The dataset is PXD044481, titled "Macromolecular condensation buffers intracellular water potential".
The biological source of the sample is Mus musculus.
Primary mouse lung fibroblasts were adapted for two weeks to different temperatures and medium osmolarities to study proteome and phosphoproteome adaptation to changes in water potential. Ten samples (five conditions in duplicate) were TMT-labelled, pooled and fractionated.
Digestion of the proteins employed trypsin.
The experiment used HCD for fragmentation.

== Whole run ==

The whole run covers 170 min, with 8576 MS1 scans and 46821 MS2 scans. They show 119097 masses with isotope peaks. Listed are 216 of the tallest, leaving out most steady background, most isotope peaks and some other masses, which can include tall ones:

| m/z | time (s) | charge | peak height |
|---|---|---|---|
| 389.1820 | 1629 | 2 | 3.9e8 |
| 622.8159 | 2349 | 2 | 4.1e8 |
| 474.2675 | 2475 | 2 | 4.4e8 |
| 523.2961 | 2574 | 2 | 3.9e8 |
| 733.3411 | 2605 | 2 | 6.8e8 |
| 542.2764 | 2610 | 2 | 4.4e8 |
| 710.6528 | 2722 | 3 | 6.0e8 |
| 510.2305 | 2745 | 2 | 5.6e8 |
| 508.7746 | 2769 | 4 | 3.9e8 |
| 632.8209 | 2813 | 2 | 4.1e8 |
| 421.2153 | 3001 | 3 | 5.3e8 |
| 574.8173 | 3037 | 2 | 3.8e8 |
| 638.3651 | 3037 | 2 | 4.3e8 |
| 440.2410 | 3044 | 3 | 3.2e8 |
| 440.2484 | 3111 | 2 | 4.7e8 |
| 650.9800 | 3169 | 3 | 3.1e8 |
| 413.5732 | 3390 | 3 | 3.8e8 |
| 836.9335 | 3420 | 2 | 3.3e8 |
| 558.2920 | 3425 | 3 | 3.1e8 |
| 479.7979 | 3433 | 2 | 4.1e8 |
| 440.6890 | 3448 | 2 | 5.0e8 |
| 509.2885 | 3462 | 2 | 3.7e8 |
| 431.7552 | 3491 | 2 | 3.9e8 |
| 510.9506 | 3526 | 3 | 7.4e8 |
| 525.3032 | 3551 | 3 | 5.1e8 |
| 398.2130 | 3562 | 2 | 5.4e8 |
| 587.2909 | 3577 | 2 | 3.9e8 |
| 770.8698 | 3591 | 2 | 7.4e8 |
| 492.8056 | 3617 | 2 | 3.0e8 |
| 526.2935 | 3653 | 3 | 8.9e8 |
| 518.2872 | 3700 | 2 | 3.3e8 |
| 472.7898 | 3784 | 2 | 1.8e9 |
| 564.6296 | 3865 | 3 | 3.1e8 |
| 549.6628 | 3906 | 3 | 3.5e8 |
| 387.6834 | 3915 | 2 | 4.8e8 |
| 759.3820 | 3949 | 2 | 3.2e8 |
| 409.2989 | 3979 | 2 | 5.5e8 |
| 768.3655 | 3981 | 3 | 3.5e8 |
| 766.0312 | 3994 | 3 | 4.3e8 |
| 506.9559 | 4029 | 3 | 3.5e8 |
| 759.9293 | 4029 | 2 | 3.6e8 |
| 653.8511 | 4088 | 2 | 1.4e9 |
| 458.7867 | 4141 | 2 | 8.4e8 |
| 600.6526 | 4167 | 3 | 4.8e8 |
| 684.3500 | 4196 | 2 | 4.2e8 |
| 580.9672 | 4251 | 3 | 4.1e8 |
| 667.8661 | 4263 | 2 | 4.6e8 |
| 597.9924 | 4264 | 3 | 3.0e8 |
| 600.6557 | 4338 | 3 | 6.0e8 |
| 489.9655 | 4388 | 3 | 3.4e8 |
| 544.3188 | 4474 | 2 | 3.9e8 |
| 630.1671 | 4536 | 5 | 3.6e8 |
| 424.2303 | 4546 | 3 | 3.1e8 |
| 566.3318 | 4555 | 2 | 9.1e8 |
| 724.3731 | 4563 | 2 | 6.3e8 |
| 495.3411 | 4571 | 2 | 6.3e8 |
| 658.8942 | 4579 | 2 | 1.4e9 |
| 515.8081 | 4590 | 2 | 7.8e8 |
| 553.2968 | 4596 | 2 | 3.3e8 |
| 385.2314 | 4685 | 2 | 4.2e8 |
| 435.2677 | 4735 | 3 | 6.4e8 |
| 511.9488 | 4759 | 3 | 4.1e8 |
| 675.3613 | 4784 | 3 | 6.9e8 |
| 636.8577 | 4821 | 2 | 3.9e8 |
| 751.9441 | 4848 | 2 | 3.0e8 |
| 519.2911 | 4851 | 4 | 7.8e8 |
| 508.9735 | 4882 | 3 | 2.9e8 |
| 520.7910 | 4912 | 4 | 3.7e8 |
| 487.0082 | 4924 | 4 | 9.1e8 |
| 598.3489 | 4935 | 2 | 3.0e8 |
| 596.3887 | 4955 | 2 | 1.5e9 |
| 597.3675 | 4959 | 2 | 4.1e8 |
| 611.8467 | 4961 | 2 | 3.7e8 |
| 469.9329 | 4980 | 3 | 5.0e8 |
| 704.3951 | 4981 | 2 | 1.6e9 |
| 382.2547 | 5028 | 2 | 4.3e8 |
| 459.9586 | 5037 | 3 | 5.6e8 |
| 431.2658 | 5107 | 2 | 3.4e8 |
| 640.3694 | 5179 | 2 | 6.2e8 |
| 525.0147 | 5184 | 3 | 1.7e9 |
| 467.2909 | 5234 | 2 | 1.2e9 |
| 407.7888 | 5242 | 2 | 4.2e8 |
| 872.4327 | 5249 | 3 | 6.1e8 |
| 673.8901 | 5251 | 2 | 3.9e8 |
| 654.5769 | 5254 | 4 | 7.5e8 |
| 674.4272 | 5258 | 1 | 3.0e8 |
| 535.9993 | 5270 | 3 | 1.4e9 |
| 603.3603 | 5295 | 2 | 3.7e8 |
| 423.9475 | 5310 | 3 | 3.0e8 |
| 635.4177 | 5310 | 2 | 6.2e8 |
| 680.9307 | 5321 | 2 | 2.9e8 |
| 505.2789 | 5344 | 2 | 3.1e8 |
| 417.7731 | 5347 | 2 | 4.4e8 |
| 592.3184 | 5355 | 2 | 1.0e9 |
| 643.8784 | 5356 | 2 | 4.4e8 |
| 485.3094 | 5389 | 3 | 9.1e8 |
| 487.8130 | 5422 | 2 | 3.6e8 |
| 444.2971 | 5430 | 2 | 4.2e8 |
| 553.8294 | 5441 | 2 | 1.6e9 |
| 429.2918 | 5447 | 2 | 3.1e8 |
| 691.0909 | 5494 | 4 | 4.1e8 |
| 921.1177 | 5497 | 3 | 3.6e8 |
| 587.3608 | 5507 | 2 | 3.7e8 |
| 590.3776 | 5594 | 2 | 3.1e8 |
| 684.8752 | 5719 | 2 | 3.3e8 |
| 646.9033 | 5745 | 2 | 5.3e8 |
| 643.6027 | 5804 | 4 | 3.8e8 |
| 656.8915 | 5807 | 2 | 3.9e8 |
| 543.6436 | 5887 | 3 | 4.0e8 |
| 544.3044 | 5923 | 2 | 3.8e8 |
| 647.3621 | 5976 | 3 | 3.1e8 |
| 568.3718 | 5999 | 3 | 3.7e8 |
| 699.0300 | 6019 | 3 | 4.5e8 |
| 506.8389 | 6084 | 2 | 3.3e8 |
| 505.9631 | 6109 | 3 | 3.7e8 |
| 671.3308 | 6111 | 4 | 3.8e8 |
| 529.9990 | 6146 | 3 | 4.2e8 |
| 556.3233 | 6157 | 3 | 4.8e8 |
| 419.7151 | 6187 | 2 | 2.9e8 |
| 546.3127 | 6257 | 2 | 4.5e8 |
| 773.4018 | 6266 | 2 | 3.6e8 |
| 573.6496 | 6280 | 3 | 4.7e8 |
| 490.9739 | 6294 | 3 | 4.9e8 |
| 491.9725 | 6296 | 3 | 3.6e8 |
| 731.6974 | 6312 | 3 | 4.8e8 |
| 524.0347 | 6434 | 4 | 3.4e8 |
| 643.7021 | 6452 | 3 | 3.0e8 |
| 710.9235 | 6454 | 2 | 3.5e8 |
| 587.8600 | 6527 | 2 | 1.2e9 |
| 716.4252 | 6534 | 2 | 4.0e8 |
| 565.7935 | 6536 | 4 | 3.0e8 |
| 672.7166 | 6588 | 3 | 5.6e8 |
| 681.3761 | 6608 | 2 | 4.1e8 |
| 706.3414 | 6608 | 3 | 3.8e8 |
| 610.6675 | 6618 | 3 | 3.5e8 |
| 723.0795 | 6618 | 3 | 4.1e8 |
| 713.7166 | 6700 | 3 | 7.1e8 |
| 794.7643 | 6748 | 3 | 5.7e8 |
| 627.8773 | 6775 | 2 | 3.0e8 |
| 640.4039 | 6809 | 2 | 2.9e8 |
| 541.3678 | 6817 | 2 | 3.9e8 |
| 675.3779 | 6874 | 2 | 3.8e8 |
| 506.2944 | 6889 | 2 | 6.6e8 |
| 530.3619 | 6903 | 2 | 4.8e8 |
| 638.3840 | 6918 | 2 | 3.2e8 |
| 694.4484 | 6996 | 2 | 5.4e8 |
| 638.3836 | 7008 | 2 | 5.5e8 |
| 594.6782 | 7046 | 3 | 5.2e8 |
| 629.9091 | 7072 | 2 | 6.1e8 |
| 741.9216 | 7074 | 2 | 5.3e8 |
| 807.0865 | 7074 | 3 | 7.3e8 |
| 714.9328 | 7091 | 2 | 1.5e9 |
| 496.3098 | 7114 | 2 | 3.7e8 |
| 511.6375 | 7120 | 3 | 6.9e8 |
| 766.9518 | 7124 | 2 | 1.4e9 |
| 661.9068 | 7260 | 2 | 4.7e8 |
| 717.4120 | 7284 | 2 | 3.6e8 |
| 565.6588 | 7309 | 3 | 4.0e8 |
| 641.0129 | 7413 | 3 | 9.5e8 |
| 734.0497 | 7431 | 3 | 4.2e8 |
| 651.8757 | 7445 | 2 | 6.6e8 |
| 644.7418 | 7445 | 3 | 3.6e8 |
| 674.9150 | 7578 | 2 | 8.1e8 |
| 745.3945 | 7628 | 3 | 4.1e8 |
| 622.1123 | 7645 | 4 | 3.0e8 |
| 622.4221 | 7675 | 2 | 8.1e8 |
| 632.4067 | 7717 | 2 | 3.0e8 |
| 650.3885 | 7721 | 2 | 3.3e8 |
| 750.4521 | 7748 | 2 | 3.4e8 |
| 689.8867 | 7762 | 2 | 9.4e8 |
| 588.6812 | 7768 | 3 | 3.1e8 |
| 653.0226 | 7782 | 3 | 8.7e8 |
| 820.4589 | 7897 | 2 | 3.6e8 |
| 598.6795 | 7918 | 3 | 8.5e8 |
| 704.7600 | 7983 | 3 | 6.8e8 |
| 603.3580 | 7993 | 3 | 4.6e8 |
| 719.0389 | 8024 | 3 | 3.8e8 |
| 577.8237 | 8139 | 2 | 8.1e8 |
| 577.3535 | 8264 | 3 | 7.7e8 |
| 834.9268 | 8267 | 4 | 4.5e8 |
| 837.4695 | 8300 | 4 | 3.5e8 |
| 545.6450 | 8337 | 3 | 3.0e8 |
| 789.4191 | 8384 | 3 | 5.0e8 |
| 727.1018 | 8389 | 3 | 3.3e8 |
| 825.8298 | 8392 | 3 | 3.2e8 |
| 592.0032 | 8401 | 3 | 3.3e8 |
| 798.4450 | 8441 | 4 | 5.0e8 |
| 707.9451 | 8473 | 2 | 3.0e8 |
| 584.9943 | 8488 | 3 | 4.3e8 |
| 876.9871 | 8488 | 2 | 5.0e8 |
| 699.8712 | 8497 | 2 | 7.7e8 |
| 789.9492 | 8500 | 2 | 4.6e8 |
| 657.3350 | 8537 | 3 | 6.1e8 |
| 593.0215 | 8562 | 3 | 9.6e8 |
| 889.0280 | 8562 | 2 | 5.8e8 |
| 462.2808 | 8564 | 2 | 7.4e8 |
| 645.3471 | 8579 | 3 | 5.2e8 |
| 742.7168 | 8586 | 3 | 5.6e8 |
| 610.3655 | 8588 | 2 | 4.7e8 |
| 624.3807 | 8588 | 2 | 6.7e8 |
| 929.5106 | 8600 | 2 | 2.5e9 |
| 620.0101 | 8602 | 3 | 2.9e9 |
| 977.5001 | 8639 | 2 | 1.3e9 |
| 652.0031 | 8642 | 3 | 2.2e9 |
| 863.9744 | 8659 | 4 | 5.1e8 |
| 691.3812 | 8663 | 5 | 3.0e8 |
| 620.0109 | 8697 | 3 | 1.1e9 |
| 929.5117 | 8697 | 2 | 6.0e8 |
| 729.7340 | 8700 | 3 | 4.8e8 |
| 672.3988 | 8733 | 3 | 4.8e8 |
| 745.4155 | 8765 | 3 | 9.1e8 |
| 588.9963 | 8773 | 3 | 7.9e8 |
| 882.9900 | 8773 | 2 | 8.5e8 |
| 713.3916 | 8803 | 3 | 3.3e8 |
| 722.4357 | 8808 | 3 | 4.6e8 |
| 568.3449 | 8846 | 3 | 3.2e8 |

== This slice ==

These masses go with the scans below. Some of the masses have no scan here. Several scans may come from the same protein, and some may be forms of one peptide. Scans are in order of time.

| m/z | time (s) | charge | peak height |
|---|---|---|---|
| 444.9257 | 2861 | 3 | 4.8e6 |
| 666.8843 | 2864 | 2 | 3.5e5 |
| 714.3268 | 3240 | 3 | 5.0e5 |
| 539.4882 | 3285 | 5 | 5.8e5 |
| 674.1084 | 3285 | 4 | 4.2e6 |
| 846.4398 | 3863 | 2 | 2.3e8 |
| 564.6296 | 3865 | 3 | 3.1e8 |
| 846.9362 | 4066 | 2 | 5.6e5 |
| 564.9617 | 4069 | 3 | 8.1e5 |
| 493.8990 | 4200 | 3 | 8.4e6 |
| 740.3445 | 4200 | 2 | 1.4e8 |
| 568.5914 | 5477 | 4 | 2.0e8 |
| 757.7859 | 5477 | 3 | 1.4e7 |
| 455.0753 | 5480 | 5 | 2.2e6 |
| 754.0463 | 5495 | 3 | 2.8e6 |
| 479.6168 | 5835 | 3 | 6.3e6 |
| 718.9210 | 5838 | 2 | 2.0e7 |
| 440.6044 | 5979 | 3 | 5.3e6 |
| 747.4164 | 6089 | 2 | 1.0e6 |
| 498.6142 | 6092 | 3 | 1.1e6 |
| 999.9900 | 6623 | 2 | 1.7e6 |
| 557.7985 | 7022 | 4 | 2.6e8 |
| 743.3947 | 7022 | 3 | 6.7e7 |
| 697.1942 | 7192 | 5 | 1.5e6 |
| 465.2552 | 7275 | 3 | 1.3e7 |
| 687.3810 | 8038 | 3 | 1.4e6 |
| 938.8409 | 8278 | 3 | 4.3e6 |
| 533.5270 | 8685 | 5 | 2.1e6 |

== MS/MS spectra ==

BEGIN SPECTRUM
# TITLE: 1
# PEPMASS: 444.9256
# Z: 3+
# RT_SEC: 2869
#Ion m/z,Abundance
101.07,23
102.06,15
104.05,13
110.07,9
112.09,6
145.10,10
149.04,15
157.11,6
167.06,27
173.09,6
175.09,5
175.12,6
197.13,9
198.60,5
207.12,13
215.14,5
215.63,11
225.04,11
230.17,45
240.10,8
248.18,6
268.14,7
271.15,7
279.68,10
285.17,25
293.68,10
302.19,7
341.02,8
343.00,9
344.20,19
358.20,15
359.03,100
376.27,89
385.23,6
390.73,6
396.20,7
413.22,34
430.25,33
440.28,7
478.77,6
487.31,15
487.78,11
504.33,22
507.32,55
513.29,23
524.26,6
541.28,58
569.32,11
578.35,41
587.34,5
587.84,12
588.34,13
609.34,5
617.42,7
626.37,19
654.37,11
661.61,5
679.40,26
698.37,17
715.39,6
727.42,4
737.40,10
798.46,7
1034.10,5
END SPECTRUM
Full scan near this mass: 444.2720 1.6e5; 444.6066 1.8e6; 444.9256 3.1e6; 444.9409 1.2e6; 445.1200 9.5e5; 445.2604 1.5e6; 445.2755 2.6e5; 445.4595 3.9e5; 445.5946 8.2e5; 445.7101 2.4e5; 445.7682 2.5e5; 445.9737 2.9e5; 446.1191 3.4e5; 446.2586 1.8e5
Interpreted peaks:
immonium Q 101.07
immonium M 104.05
immonium R-NH3 112.09
b3-NH3 2+ 198.60
b3 2+ 207.12
cleaved tag 230.17
b2-NH3 268.14
b4 2+ 271.15
b2 285.17
y1 376.27
a3 385.23
b3-NH3 396.20
b3 413.22
y2 507.32
a4 513.29
b4-NH3 524.26
b4 541.28
y3 578.35
a5 626.37
b5 654.37
y4 679.40
b6-H2O 737.40
Sequences that fit:
- RQQQLTAMK(+229.16): confident, 99%
From: Myosin-9 (Myh9, Q8VDD5) (or a close relative)

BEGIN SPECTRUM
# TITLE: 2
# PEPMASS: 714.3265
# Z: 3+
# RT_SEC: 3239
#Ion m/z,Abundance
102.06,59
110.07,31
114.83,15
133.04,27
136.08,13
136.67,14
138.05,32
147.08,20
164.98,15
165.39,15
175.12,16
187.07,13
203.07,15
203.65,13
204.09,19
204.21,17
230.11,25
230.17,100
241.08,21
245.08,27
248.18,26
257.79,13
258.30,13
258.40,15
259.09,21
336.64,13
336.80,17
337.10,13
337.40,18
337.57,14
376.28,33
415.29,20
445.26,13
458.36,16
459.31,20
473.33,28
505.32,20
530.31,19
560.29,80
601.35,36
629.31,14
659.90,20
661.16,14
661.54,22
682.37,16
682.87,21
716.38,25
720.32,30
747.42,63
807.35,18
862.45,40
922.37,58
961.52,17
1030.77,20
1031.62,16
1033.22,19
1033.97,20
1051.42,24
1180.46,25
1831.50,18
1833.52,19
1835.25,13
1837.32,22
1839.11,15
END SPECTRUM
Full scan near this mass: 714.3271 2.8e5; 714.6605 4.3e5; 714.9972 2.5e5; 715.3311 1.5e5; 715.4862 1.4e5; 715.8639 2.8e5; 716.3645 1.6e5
Interpreted peaks:
immonium E 102.06
immonium C(cam) 133.04
y2 147.08
cleaved tag 230.17
b3 445.26
internal-DGK(+229.16) 530.31
b4 560.29
internal-DGK(+229.16)A 601.35
b5 720.32
y6 747.42
b6 807.35
y7 862.45
b7 922.37
y8 961.52
b8 1051.42
b9 1180.46
Sequences that fit:
- (+229.16)-GTGDC(+57.02)SDEEVDGK(+229.16)ADGA: confident, 99%
From: Myosin-9 (Myh9, Q8VDD5)

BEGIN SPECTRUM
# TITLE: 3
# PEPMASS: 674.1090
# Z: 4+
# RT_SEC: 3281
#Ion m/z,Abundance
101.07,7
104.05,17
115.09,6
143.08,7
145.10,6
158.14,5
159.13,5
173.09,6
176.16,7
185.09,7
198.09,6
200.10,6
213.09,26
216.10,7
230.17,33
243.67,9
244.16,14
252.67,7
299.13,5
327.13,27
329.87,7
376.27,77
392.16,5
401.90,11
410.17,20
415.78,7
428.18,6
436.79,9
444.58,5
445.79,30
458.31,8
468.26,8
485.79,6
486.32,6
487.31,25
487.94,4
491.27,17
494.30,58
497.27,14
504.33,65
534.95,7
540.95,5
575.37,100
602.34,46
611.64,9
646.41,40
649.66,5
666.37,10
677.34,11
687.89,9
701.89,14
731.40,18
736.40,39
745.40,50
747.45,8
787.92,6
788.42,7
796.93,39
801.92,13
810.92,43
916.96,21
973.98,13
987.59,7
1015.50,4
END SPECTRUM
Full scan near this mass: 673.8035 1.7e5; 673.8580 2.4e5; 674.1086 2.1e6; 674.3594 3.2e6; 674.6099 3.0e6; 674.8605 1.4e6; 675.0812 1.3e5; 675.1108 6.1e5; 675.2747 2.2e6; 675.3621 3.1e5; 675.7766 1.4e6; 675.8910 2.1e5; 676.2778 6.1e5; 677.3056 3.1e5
Interpreted peaks:
immonium Q 101.07
immonium M 104.05
internal-AA-CO 115.09
internal-AA 143.08
internal-TA-CO 145.10
internal-TA 173.09
internal-PD-CO 185.09
internal-NT-H2O 198.09
internal-QA 200.10
internal-PD 213.09
internal-NT 216.10
cleaved tag 230.17
y2-NH3 2+ 244.16
y2 2+ 252.67
internal-PDN 327.13
b4 3+ 329.87
y1 376.27
b6 3+ 401.90
internal-PDNT 428.18
b3 2+ 436.79
b7 3+ 444.58
b8 3+ 468.26
b4-NH3 2+ 485.79
y2-H2O 486.32
y2-NH3 487.31
b4 2+ 494.30
b9 3+ 497.27
y2 504.33
b10 3+ 540.95
y3 575.37
b6 2+ 602.34
b12 3+ 611.64
y4 646.41
b13 3+ 649.66
b7 2+ 666.37
b8 2+ 701.89
b9-H2O 2+ 736.40
b9 2+ 745.40
y5 747.45
b10-H2O 2+ 801.92
b10 2+ 810.92
b12 2+ 916.96
b13 2+ 973.98
b4 987.59
b14-H2O 2+ 1015.50
Sequences that fit:
- (+229.16)-K(+229.16)ERN(+0.98)TDQASMPDNTAAQK(+229.16): confident, 99%
From: Myosin-9 (Myh9, Q8VDD5) (or a close relative)

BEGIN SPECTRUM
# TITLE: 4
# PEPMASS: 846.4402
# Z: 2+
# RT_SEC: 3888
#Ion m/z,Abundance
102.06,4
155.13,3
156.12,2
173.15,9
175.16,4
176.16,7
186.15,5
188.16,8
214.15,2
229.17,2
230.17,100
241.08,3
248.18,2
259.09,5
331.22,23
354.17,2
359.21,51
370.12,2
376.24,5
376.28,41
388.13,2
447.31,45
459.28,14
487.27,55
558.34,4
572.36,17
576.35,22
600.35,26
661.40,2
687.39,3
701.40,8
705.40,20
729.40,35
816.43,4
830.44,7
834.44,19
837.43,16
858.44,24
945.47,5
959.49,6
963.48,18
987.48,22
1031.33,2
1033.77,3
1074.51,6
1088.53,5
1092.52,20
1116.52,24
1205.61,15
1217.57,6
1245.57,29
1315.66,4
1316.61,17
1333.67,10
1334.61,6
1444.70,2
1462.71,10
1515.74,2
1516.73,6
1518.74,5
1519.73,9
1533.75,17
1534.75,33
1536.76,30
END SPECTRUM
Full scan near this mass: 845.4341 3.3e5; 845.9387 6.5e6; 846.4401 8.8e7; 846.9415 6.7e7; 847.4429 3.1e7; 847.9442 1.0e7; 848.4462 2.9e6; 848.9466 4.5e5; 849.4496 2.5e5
Interpreted peaks:
immonium E 102.06
cleaved tag 230.17
internal-EE-H2O 241.08
internal-EE 259.09
a1 331.22
b1 359.21
internal-EEE-H2O 370.12
y1 376.28
internal-EEE 388.13
y2 447.31
a2 459.28
b2 487.27
y3-H2O 558.34
a3 572.36
y3 576.35
b3 600.35
y4-H2O 687.39
a4 701.40
y4 705.40
b4 729.40
y5-H2O 816.43
a5 830.44
y5 834.44
precursor-H2O 2+ 837.43
b5 858.44
y6-H2O 945.47
a6 959.49
y6 963.48
b6 987.48
y7-H2O 1074.51
a7 1088.53
y7 1092.52
b7 1116.52
y8 1205.61
a8 1217.57
b8 1245.57
y9-H2O 1315.66
b9 1316.61
y9 1333.67
Sequences that fit:
- (+229.16)-EQLEEEEEAK(+229.16): confident, 99%
From: Myosin-9 (Myh9, Q8VDD5)

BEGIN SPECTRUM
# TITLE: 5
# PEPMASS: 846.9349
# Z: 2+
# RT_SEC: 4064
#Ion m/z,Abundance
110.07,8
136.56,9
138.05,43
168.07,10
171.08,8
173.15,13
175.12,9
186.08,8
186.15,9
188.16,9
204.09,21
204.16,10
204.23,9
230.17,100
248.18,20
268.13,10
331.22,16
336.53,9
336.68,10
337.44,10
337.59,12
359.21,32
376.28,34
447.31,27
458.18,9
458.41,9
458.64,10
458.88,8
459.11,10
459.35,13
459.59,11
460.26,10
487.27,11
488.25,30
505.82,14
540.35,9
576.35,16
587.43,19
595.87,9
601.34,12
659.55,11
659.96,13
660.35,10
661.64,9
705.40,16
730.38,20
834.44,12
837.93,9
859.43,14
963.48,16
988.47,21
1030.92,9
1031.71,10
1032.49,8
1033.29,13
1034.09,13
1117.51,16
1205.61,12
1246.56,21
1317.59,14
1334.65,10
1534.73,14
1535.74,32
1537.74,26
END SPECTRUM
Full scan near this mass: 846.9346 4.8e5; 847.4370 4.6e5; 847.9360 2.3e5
Against scan 4, this peptide measures about 0.99 Da heavier. Recurring here: scan 4's b1, y1, y2, y3, y4, y5, y6 and y8. Shifted by that mass: that scan's b2 to 488.25, b3 to 601.34, b4 to 730.38, b5 to 859.43, b6 to 988.47.
Interpreted peaks:
cleaved tag 230.17
a1 331.22
b1 359.21
y1 376.28
y2 447.31
a2 460.26
b2 488.25
y3 576.35
b3 601.34
y4 705.40
b4 730.38
y5 834.44
precursor-H2O 2+ 837.93
b5 859.43
y6 963.48
b6 988.47
b7 1117.51
y8 1205.61
b8 1246.56
b9 1317.59
y9 1334.65
Sequences that fit:
- (+229.16)-EQ(+0.98)LEEEEEAK(+229.16): confident, 99%
From: Myosin-9 (Myh9, Q8VDD5)

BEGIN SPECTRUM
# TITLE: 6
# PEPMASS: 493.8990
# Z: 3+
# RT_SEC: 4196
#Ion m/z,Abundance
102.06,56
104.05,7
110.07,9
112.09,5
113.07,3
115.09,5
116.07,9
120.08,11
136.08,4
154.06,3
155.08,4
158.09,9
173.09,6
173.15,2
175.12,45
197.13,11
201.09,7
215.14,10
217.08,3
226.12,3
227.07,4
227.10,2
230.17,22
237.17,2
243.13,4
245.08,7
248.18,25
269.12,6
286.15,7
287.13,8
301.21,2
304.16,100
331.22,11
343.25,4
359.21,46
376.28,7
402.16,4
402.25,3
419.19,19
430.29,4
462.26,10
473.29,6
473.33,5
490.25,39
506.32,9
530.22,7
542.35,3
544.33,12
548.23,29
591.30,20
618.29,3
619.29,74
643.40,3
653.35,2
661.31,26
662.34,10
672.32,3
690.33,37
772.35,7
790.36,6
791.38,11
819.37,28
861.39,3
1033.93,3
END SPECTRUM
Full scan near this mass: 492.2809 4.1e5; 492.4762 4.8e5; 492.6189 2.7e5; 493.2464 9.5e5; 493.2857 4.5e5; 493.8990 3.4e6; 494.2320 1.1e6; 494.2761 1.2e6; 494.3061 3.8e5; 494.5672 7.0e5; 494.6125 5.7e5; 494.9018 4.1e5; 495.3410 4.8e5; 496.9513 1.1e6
Interpreted peaks:
immonium E 102.06
immonium M 104.05
immonium R-NH3 112.09
y1-NH3 158.09
internal-EA-CO 173.09
y1 175.12
internal-EA 201.09
internal-EL-CO 215.14
internal-ED-CO 217.08
internal-ED-H2O 227.07
cleaved tag 230.17
internal-EL 243.13
internal-ED 245.08
y2-H2O 286.15
y2-NH3 287.13
y2 304.16
a1 331.22
b1 359.21
y3-NH3 402.16
y3 419.19
a2 462.26
b2 490.25
y4-H2O 530.22
y4 548.23
a3 591.30
b3 619.29
y5 661.31
a4 662.34
b4-H2O 672.32
b4 690.33
y6-H2O 772.35
y6 790.36
a5 791.38
b5 819.37
y7 861.39
Sequences that fit:
- (+229.16)-EMEAELEDER: confident, 99%
From: Myosin-9 (Myh9, Q8VDD5)

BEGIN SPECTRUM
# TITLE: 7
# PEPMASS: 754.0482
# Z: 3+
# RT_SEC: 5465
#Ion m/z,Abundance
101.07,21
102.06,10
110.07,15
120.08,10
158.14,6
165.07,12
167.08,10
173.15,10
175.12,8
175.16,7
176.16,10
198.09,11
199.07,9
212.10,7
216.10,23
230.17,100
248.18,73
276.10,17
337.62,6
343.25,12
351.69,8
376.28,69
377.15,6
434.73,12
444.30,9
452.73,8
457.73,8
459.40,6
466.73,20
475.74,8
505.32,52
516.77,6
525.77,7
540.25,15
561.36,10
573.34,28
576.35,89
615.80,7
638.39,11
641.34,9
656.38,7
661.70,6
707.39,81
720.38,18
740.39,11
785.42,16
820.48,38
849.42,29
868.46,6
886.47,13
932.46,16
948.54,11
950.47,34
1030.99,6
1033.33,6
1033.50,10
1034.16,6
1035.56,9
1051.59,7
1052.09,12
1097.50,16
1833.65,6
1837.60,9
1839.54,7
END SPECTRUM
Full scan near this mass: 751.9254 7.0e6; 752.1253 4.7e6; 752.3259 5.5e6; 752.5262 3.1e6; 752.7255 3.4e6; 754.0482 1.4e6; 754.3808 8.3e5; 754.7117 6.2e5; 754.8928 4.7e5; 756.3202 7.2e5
Interpreted peaks:
immonium Q 101.07
immonium E 102.06
internal-QS-H2O 198.09
internal-QS 216.10
cleaved tag 230.17
internal-M(+15.99)Q 276.10
b1 343.25
y1 376.28
internal-TM(+15.99)Q 377.15
b2 444.30
y2 505.32
b3 573.34
y3 576.35
b4-CH4SO 656.38
y4 707.39
b4 720.38
b5-CH4SO 785.42
y5 820.48
b5 849.42
b6-CH4SO 886.47
b6-H2O 932.46
y6 948.54
b6 950.47
b7-CH4SO 1033.50
y7 1035.56
b7 1097.50
Sequences that fit:
- (+229.16)-LTEM(+15.99)ETM(+15.99)QSQLMAEK(+229.16): confident, 99%
From: Myosin-9 (Myh9, Q8VDD5)

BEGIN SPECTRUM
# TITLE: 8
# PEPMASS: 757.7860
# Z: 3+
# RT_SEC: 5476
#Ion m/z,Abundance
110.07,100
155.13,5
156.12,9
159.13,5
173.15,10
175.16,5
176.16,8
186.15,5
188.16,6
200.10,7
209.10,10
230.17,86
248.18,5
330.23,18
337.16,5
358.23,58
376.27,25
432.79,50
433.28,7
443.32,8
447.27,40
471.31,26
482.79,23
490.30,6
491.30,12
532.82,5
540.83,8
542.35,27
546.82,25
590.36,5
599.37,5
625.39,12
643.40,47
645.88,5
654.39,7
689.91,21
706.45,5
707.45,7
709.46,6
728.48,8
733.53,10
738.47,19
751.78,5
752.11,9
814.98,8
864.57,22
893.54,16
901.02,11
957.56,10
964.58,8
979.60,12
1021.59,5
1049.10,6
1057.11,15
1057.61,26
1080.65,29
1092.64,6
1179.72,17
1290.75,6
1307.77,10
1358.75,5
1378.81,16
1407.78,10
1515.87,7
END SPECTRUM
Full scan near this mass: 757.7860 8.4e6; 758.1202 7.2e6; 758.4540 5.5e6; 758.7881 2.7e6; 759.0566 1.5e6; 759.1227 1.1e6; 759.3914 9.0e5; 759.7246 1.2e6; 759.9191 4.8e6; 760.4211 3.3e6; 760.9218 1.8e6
Interpreted peaks:
immonium H 110.07
internal-AQ 200.10
internal-HA 209.10
cleaved tag 230.17
a1 330.23
internal-HAQ 337.16
b1 358.23
y1 376.27
y3 2+ 432.79
a2 443.32
b6 2+ 447.27
b2 471.31
b7 2+ 482.79
y4 2+ 490.30
y5 2+ 540.83
b3 542.35
b8 2+ 546.82
y6 2+ 590.36
b4-H2O 625.39
b4 643.40
y7-NH3 2+ 645.88
y7 2+ 654.39
y8 2+ 689.91
y2 733.53
b5-H2O 738.47
precursor-H2O 3+ 751.78
precursor-NH3 3+ 752.11
y10 2+ 814.98
y3 864.57
b6 893.54
y12 2+ 901.02
y13 2+ 957.56
b7 964.58
y4 979.60
y5 1080.65
b8 1092.64
y6 1179.72
y7-NH3 1290.75
y7 1307.77
y8 1378.81
b11 1407.78
y9 1515.87
Sequences that fit:
- (+229.16)-QIATLHAQVTDMK(+229.16)K(+229.16): confident, 99%
From: Myosin-9 (Myh9, Q8VDD5)

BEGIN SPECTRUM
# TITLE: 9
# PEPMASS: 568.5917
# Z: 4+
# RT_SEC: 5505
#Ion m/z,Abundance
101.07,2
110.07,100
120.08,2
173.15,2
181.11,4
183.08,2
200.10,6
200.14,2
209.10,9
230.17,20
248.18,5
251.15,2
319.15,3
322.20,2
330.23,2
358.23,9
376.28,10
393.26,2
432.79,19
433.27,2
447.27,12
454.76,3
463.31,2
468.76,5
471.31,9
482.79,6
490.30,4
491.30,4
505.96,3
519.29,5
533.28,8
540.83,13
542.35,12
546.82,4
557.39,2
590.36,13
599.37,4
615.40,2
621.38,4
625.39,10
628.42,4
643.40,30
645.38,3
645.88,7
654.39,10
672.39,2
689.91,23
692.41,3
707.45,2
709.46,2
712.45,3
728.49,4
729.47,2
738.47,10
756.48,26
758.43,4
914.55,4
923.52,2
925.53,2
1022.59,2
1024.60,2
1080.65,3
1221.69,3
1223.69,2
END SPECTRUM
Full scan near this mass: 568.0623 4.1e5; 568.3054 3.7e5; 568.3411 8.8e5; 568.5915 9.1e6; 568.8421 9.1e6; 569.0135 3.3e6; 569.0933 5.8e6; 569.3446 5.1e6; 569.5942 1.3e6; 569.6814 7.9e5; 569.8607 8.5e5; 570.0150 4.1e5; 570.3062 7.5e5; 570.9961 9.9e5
The same neutral mass as scan 8, at another charge and at about the same time. Shared peaks include that scan's y1, y3 2+, y4 2+, y5, y5 2+, y6 2+, y7 2+ and y8 2+.
Interpreted peaks:
immonium Q 101.07
immonium H 110.07
internal-HA-CO 181.11
internal-AQ 200.10
internal-HA 209.10
cleaved tag 230.17
internal-LH 251.15
a1 330.23
b1 358.23
y1 376.28
y3 2+ 432.79
b6 2+ 447.27
b2 471.31
b7 2+ 482.79
y4 2+ 490.30
y9 3+ 505.96
y5 2+ 540.83
b3 542.35
b8 2+ 546.82
y6 2+ 590.36
a4 615.40
b4-H2O 625.39
b4 643.40
y7-H2O 2+ 645.38
y7-NH3 2+ 645.88
y7 2+ 654.39
y8 2+ 689.91
a5 728.49
b5-H2O 738.47
b5 756.48
y9 2+ 758.43
y5 1080.65
Sequences that fit:
- (+229.16)-QIATLHAQVTDMK(+229.16)K(+229.16): confident, 99%
From: Myosin-9 (Myh9, Q8VDD5)

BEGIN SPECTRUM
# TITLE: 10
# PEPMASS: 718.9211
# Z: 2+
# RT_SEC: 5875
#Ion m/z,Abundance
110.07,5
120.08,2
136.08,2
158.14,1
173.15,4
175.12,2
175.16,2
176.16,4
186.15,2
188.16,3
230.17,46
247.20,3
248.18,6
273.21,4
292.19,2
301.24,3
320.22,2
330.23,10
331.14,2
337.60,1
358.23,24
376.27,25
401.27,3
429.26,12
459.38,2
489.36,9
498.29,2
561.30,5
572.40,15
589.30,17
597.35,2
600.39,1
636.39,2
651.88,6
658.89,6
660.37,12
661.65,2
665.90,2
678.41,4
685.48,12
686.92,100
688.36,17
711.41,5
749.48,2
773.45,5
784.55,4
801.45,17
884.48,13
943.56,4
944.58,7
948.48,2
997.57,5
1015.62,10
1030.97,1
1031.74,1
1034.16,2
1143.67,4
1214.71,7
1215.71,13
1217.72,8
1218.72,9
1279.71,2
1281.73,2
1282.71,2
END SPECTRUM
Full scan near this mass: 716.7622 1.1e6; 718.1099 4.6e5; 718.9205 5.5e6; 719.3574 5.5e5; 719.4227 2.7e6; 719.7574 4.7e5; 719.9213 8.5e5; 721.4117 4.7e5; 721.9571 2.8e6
Interpreted peaks:
cleaved tag 230.17
a1 330.23
internal-AC(+57.02)V 331.14
b1 358.23
y1 376.27
a2 401.27
b2 429.26
y2 489.36
a3 561.30
y3-CH4SO 572.40
b3 589.30
y3 636.39
a4 660.37
y4-CH4SO 685.48
precursor-CH4SO 2+ 686.92
b4 688.36
y4 749.48
a5 773.45
y5-CH4SO 784.55
b5 801.45
b6-CH4SO 884.48
y6-CH4SO 944.58
b6 948.48
b7-CH4SO 997.57
y7-CH4SO 1015.62
Sequences that fit:
- (+229.16)-QAC(+57.02)VLM(+15.99)IK(+229.16): confident, 99%
From: Myosin-9 (Myh9, Q8VDD5)

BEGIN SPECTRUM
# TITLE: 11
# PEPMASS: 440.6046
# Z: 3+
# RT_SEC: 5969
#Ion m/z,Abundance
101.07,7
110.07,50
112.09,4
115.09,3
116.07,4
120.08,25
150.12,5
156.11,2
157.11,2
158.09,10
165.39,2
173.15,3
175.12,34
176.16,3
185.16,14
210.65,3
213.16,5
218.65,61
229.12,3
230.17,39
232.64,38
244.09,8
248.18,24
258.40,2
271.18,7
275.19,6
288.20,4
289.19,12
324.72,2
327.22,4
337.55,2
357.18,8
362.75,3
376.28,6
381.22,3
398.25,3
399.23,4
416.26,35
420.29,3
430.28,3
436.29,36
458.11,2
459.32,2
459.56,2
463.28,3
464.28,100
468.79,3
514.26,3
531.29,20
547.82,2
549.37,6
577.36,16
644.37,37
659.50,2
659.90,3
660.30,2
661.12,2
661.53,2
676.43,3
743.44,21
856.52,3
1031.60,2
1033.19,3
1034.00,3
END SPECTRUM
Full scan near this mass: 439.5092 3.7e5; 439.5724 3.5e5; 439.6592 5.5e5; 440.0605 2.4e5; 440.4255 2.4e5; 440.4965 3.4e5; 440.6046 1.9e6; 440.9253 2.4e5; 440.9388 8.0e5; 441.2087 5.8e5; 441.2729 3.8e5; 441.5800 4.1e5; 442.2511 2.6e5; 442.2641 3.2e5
Interpreted peaks:
immonium Q 101.07
immonium H 110.07
immonium R-NH3 112.09
y1-H2O 157.11
y1-NH3 158.09
y1 175.12
internal-LV-CO 185.16
internal-LV 213.16
internal-LD 229.12
cleaved tag 230.17
b2 2+ 232.64
internal-DQ 244.09
y2-NH3 271.18
y2 288.20
b3 2+ 289.19
b1 327.22
internal-LDQ 357.18
y3-H2O 398.25
y3-NH3 399.23
y3 416.26
a2 436.29
b2 464.28
y4-NH3 514.26
y4 531.29
a3 549.37
b3 577.36
y5 644.37
b4 676.43
y6 743.44
y7 856.52
Sequences that fit:
- (+229.16)-PHLVLDQLR: confident, 99%
From: Myosin-9 (Myh9, Q8VDD5) (or a close relative)

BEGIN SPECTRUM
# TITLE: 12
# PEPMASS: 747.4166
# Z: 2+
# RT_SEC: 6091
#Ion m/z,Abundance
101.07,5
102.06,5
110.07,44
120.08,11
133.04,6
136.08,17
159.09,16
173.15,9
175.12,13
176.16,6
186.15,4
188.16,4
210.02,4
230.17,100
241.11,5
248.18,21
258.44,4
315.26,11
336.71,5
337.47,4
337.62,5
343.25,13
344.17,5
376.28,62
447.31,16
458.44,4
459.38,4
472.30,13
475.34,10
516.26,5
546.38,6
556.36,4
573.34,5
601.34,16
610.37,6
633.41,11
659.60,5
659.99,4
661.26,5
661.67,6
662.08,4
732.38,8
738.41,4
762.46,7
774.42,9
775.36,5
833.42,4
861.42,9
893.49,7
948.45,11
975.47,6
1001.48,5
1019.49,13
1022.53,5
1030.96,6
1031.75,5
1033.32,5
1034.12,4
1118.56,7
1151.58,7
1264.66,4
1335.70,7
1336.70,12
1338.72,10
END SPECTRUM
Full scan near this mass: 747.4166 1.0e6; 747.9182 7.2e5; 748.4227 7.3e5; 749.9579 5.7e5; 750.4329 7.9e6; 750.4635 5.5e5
Interpreted peaks:
immonium E 102.06
cleaved tag 230.17
a1 315.26
b1 343.25
y1 376.28
b2 472.30
y2 475.34
y3 546.38
a3 573.34
b3 601.34
y4 633.41
b4 732.38
precursor-H2O 2+ 738.41
y5 762.46
a5 833.42
b5 861.42
y6 893.49
b6 948.45
b7-H2O 1001.48
b7 1019.49
y7 1022.53
b8 1118.56
y8 1151.58
Sequences that fit:
- (+229.16)-LQ(+0.98)EMESAVK(+229.16): confident, 99%
From: Myosin-9 (Myh9, Q8VDD5)

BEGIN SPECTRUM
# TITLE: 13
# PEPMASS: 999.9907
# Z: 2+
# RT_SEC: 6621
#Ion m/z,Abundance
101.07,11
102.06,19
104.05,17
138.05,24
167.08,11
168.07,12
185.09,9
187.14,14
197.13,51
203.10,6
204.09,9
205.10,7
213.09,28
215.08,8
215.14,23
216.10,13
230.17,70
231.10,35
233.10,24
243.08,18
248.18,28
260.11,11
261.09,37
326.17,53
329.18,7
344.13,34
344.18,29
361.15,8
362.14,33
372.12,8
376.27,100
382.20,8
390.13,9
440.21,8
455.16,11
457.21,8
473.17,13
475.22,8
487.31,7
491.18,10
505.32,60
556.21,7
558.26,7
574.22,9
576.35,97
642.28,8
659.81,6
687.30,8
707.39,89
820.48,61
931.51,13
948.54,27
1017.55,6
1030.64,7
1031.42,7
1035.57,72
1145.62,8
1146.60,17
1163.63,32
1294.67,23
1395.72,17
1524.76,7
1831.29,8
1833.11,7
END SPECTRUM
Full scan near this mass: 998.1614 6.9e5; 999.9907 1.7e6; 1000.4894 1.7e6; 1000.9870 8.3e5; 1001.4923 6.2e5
Compared with scan 7, the neutral mass is about 261.16 Da lighter. Shared peaks include scan 7's y1, y2, y3, y4, y5, y6 and y7.
Interpreted peaks:
immonium Q 101.07
immonium E 102.06
immonium M 104.05
a2 187.14
b2-H2O 197.13
internal-TE-CO 203.10
internal-TM-CO 205.10
internal-TE-H2O 213.09
internal-TM-H2O 215.08
b2 215.14
internal-QS 216.10
cleaved tag 230.17
internal-TE 231.10
internal-TM 233.10
internal-EM-H2O 243.08
internal-MQ 260.11
internal-EM 261.09
b3-H2O 326.17
internal-SQL 329.18
internal-TEM-H2O 344.13
b3 344.18
internal-TMQ 361.15
internal-TEM 362.14
internal-EME-H2O 372.12
y1 376.27
internal-EME 390.13
b4-H2O 457.21
b4 475.22
y2-H2O 487.31
internal-TEME 491.18
y2 505.32
y3 576.35
b6-H2O 687.30
y4 707.39
y5 820.48
y6-NH3 931.51
y6 948.54
y7-H2O 1017.55
y7 1035.57
y8-H2O 1145.62
y8-NH3 1146.60
y8 1163.63
y9 1294.67
y10 1395.72
y11 1524.76
Sequences that fit:
- LTEMETMQSQLMAEK(+229.16): confident, 99%
From: Myosin-9 (Myh9, Q8VDD5)

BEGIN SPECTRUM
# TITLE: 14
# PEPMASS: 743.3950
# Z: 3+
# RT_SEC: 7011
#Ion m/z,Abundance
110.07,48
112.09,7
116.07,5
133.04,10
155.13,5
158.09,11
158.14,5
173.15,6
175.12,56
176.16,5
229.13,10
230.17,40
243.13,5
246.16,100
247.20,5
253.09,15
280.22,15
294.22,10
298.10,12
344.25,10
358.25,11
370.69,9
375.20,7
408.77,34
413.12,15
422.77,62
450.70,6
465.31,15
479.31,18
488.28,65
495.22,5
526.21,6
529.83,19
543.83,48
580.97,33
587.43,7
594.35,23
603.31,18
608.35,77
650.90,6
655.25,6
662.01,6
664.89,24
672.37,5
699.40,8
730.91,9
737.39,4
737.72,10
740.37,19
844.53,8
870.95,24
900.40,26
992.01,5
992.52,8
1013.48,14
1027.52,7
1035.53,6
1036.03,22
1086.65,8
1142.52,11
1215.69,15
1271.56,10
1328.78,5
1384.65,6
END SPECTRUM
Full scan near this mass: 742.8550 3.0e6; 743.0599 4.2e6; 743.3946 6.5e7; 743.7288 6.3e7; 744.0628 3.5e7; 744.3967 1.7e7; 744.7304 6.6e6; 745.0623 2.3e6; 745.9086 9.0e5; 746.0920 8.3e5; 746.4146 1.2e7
Interpreted peaks:
immonium H 110.07
immonium R-NH3 112.09
immonium C(cam) 133.04
y1-NH3 158.09
y1 175.12
y2-NH3 229.13
cleaved tag 230.17
internal-EL 243.13
y2 246.16
internal-HD 253.09
b1 2+ 294.22
internal-C(+57.02)H 298.10
b2 2+ 358.25
y6 2+ 370.69
y3 375.20
internal-C(+57.02)HD 413.12
b3 2+ 422.77
y7 2+ 450.70
b4 2+ 479.31
y4 488.28
internal-HDLE 495.22
internal-IC(+57.02)HD 526.21
b5 2+ 543.83
b1 587.43
y5 603.31
b6 2+ 608.35
b7 2+ 664.89
precursor-H2O 3+ 737.39
precursor-NH3 3+ 737.72
y6 740.37
b3 844.53
b10 2+ 870.95
y7 900.40
b12 2+ 992.01
b12 2+ 13C 992.52
y8 1013.48
b5 1086.65
y9 1142.52
b6 1215.69
y10 1271.56
b7 1328.78
y11 1384.65
Sequences that fit:
- (+229.16)-K(+229.16)QELEEIC(+57.02)HDLEAR: confident, 99%
From: Myosin-9 (Myh9, Q8VDD5)

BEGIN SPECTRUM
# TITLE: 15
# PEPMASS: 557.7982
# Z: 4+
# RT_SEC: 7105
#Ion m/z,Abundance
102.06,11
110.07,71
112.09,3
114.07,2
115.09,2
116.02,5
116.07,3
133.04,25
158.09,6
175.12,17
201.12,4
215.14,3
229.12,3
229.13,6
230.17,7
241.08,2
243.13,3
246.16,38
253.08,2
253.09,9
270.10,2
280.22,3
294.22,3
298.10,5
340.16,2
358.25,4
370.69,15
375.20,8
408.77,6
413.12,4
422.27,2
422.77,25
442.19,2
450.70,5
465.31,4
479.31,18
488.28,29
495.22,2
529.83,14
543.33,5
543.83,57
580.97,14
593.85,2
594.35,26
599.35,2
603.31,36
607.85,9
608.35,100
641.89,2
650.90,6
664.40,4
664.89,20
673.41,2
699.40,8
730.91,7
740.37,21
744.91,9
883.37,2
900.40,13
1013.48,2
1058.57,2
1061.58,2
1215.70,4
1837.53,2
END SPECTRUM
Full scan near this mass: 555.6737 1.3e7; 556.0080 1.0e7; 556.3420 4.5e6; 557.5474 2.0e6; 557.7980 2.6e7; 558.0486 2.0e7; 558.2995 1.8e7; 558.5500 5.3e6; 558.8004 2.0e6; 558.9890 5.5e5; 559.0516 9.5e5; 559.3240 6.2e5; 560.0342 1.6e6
The same neutral mass as scan 14, in a different charge state, but 2 min later. Shared peaks include scan 14's y3, y4, y5, y6, y6 2+, y7, y7 2+ and y8.
Interpreted peaks:
immonium E 102.06
immonium H 110.07
immonium R-NH3 112.09
immonium C(cam) 133.04
y1-NH3 158.09
y1 175.12
internal-DL-CO 201.12
internal-EL-CO 215.14
internal-DL 229.12
y2-NH3 229.13
cleaved tag 230.17
internal-EL 243.13
y2 246.16
internal-HD 253.09
internal-C(+57.02)H-CO 270.10
b1 2+ 294.22
internal-C(+57.02)H 298.10
b2 2+ 358.25
y6 2+ 370.69
y3 375.20
internal-C(+57.02)HD 413.12
b3 2+ 422.77
y7-NH3 2+ 442.19
y7 2+ 450.70
b4 2+ 479.31
y4 488.28
internal-HDLE 495.22
b5 2+ 543.83
b10 3+ 580.97
b6-H2O 2+ 599.35
y5 603.31
b6 2+ 608.35
b7 2+ 664.89
y6 740.37
b8 2+ 744.91
y7-NH3 883.37
y7 900.40
y8 1013.48
b6 1215.70
Sequences that fit:
- (+229.16)-K(+229.16)QELEEIC(+57.02)HDLEAR: confident, 99%
From: Myosin-9 (Myh9, Q8VDD5)

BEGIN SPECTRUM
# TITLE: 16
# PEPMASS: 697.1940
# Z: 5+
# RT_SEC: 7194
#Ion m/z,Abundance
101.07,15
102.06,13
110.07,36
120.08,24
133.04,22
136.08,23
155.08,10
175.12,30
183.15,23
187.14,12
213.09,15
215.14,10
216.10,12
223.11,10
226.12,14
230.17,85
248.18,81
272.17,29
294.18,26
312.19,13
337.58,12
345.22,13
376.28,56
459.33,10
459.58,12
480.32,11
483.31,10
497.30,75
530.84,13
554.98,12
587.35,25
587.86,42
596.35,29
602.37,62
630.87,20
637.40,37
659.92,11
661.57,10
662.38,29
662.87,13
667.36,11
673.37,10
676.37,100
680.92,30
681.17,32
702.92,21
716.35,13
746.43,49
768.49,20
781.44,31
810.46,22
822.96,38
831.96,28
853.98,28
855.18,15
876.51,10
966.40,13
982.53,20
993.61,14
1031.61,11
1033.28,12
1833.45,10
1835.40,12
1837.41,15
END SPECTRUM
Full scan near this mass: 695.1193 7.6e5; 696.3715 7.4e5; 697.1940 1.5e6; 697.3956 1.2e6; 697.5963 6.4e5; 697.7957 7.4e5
Interpreted peaks:
immonium Q 101.07
immonium E 102.06
immonium C(cam) 133.04
internal-LT-CO 187.14
internal-LT 215.14
internal-SQ 216.10
internal-PQ 226.12
cleaved tag 230.17
internal-PLT-H2O 294.18
internal-PLT 312.19
y1 376.28
y4 2+ 480.32
b7 2+ 497.30
y5 2+ 530.84
b9-H2O 2+ 587.35
y6 2+ 587.86
b9 2+ 596.35
y3 602.37
y7 2+ 637.40
b10-H2O 2+ 667.36
b10 2+ 676.37
y8 2+ 702.92
y9 2+ 746.43
b5 768.49
b12 2+ 781.44
y10 2+ 810.46
b13-H2O 2+ 822.96
b13 2+ 831.96
y11 2+ 853.98
b7 993.61
Sequences that fit:
- (+229.16)-RTPALPQPTC(+57.02)PLTLSQSMVNTK(+229.16)PEK(+229.16): confident, 99%
From: Hsp90 co-chaperone Cdc37 (Cdc37, A0A1L1STC0)

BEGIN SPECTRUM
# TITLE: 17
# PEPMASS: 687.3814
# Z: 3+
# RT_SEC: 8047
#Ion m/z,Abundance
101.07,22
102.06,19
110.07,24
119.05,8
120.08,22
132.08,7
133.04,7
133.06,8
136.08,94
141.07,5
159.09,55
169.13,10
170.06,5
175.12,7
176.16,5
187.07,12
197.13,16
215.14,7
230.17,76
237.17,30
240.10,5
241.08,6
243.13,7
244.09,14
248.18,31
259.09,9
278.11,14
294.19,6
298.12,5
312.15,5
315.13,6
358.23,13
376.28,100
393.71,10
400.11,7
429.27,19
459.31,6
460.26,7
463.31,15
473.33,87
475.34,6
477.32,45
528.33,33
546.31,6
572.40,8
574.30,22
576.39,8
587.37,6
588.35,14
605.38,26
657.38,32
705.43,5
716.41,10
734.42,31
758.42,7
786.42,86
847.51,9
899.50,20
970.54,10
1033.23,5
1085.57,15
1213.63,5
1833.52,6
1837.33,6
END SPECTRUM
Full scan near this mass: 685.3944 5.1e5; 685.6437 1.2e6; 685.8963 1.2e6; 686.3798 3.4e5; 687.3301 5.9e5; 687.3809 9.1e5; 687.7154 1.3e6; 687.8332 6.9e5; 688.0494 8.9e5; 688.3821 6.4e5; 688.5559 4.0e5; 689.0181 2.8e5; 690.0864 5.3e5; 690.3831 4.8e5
Interpreted peaks:
immonium Q 101.07
immonium E 102.06
cleaved tag 230.17
y3-H2O 2+ 294.19
internal-ADQ 315.13
b1 358.23
y1 376.28
b2 429.27
y2-H2O 459.31
y2 477.32
b3 528.33
y3-H2O 587.37
y3-NH3 588.35
y3 605.38
b4 657.38
y4-H2O 716.41
y4 734.42
a5 758.42
b5 786.42
y5 847.51
b6 899.50
b7 970.54
b8 1085.57
b9 1213.63
Sequences that fit:
- (+229.16)-QAVEELADQLEQTK(+229.16): confident, 99%
From: Myosin-9 (Myh9, Q8VDD5)

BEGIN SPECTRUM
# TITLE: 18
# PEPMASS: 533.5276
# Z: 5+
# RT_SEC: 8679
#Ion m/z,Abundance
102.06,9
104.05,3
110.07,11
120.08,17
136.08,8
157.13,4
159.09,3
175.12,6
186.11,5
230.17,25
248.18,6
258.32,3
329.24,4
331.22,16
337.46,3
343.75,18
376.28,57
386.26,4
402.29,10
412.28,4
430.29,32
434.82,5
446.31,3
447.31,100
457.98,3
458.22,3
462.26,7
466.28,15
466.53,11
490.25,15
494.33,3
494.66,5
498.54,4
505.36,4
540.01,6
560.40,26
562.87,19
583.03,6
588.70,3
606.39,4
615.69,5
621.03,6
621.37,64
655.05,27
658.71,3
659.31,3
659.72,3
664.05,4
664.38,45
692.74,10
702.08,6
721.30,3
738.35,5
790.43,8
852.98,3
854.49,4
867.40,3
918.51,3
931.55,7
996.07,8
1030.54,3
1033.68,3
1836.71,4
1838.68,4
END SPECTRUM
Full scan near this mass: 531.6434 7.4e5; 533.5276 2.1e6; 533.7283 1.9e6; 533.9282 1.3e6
Interpreted peaks:
immonium E 102.06
immonium H 110.07
cleaved tag 230.17
b1 329.24
b2 2+ 343.75
y1 376.28
y2-NH3 430.29
y2 447.31
b9 3+ 494.33
b9 3+ 13C 494.66
b5 2+ 505.36
b10 3+ 540.01
y3 560.40
b6 2+ 562.87
b11 3+ 583.03
b7 2+ 606.39
b12 3+ 621.37
b13 3+ 664.38
b14 3+ 702.08
b12 2+ 931.55
b13 2+ 996.07
Sequences that fit:
- (+229.16)-VK(+229.16)PLLN(+0.98)SIRHEDELLAK(+229.16): confident, 98%
From: Myosin-9 (Myh9, Q8VDD5)

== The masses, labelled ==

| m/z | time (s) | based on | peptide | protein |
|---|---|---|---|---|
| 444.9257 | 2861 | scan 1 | RQQQLTAMK(+229.16) | Myh9 (or a close relative) |
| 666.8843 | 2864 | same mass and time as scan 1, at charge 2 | RQQQLTAMK(+229.16) | Myh9 (or a close relative) |
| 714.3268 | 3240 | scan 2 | (+229.16)-GTGDC(+57.02)SDEEVDGK(+229.16)ADGA | Myh9 |
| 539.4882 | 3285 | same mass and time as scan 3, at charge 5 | (+229.16)-K(+229.16)ERN(+0.98)TDQASMPDNTAAQK(+229.16) | Myh9 (or a close relative) |
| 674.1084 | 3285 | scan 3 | (+229.16)-K(+229.16)ERN(+0.98)TDQASMPDNTAAQK(+229.16) | Myh9 (or a close relative) |
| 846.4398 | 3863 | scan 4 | (+229.16)-EQLEEEEEAK(+229.16) | Myh9 |
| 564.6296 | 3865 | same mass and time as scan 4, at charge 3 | (+229.16)-EQLEEEEEAK(+229.16) | Myh9 |
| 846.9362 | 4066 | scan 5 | (+229.16)-EQ(+0.98)LEEEEEAK(+229.16) | Myh9 |
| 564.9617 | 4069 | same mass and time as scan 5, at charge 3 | (+229.16)-EQ(+0.98)LEEEEEAK(+229.16) | Myh9 |
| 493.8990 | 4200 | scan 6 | (+229.16)-EMEAELEDER | Myh9 |
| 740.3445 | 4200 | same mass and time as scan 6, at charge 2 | (+229.16)-EMEAELEDER | Myh9 |
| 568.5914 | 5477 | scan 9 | (+229.16)-QIATLHAQVTDMK(+229.16)K(+229.16) | Myh9 |
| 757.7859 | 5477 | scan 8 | (+229.16)-QIATLHAQVTDMK(+229.16)K(+229.16) | Myh9 |
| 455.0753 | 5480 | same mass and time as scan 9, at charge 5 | (+229.16)-QIATLHAQVTDMK(+229.16)K(+229.16) | Myh9 |
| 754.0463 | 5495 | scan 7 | (+229.16)-LTEM(+15.99)ETM(+15.99)QSQLMAEK(+229.16) | Myh9 |
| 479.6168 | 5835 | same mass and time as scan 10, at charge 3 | (+229.16)-QAC(+57.02)VLM(+15.99)IK(+229.16) | Myh9 |
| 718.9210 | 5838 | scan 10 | (+229.16)-QAC(+57.02)VLM(+15.99)IK(+229.16) | Myh9 |
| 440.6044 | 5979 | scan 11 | (+229.16)-PHLVLDQLR | Myh9 (or a close relative) |
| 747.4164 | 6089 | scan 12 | (+229.16)-LQ(+0.98)EMESAVK(+229.16) | Myh9 |
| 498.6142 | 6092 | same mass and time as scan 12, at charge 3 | (+229.16)-LQ(+0.98)EMESAVK(+229.16) | Myh9 |
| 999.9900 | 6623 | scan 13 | LTEMETMQSQLMAEK(+229.16) | Myh9 |
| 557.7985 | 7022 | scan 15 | (+229.16)-K(+229.16)QELEEIC(+57.02)HDLEAR | Myh9 |
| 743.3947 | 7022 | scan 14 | (+229.16)-K(+229.16)QELEEIC(+57.02)HDLEAR | Myh9 |
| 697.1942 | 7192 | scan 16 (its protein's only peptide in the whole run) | (+229.16)-RTPALPQPTC(+57.02)PLTLSQSMVNTK(+229.16)PEK(+229.16) | Cdc37 (rests on one peptide) |
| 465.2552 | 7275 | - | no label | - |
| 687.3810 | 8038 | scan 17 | (+229.16)-QAVEELADQLEQTK(+229.16) | Myh9 |
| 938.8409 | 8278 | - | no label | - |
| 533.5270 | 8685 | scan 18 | (+229.16)-VK(+229.16)PLLN(+0.98)SIRHEDELLAK(+229.16) | Myh9 |

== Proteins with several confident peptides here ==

- Scans 1, 2, 3, 4, 5, 6, 7, 8, 9, 10, 11, 12, 13, 14, 15, 17 and 18: 13 peptides of Myosin-9 (Myh9, Q8VDD5). These scans cover residues 356-373, 685-693, 738-745, 802-810, 834-850, 868-882, 910-923, 1196-1209, 1343-1352, 1358-1371, 1593-1602, 1794-1802 and 1938-1954 of its 1960 residues. 3 of the peptides could also come from a close relative.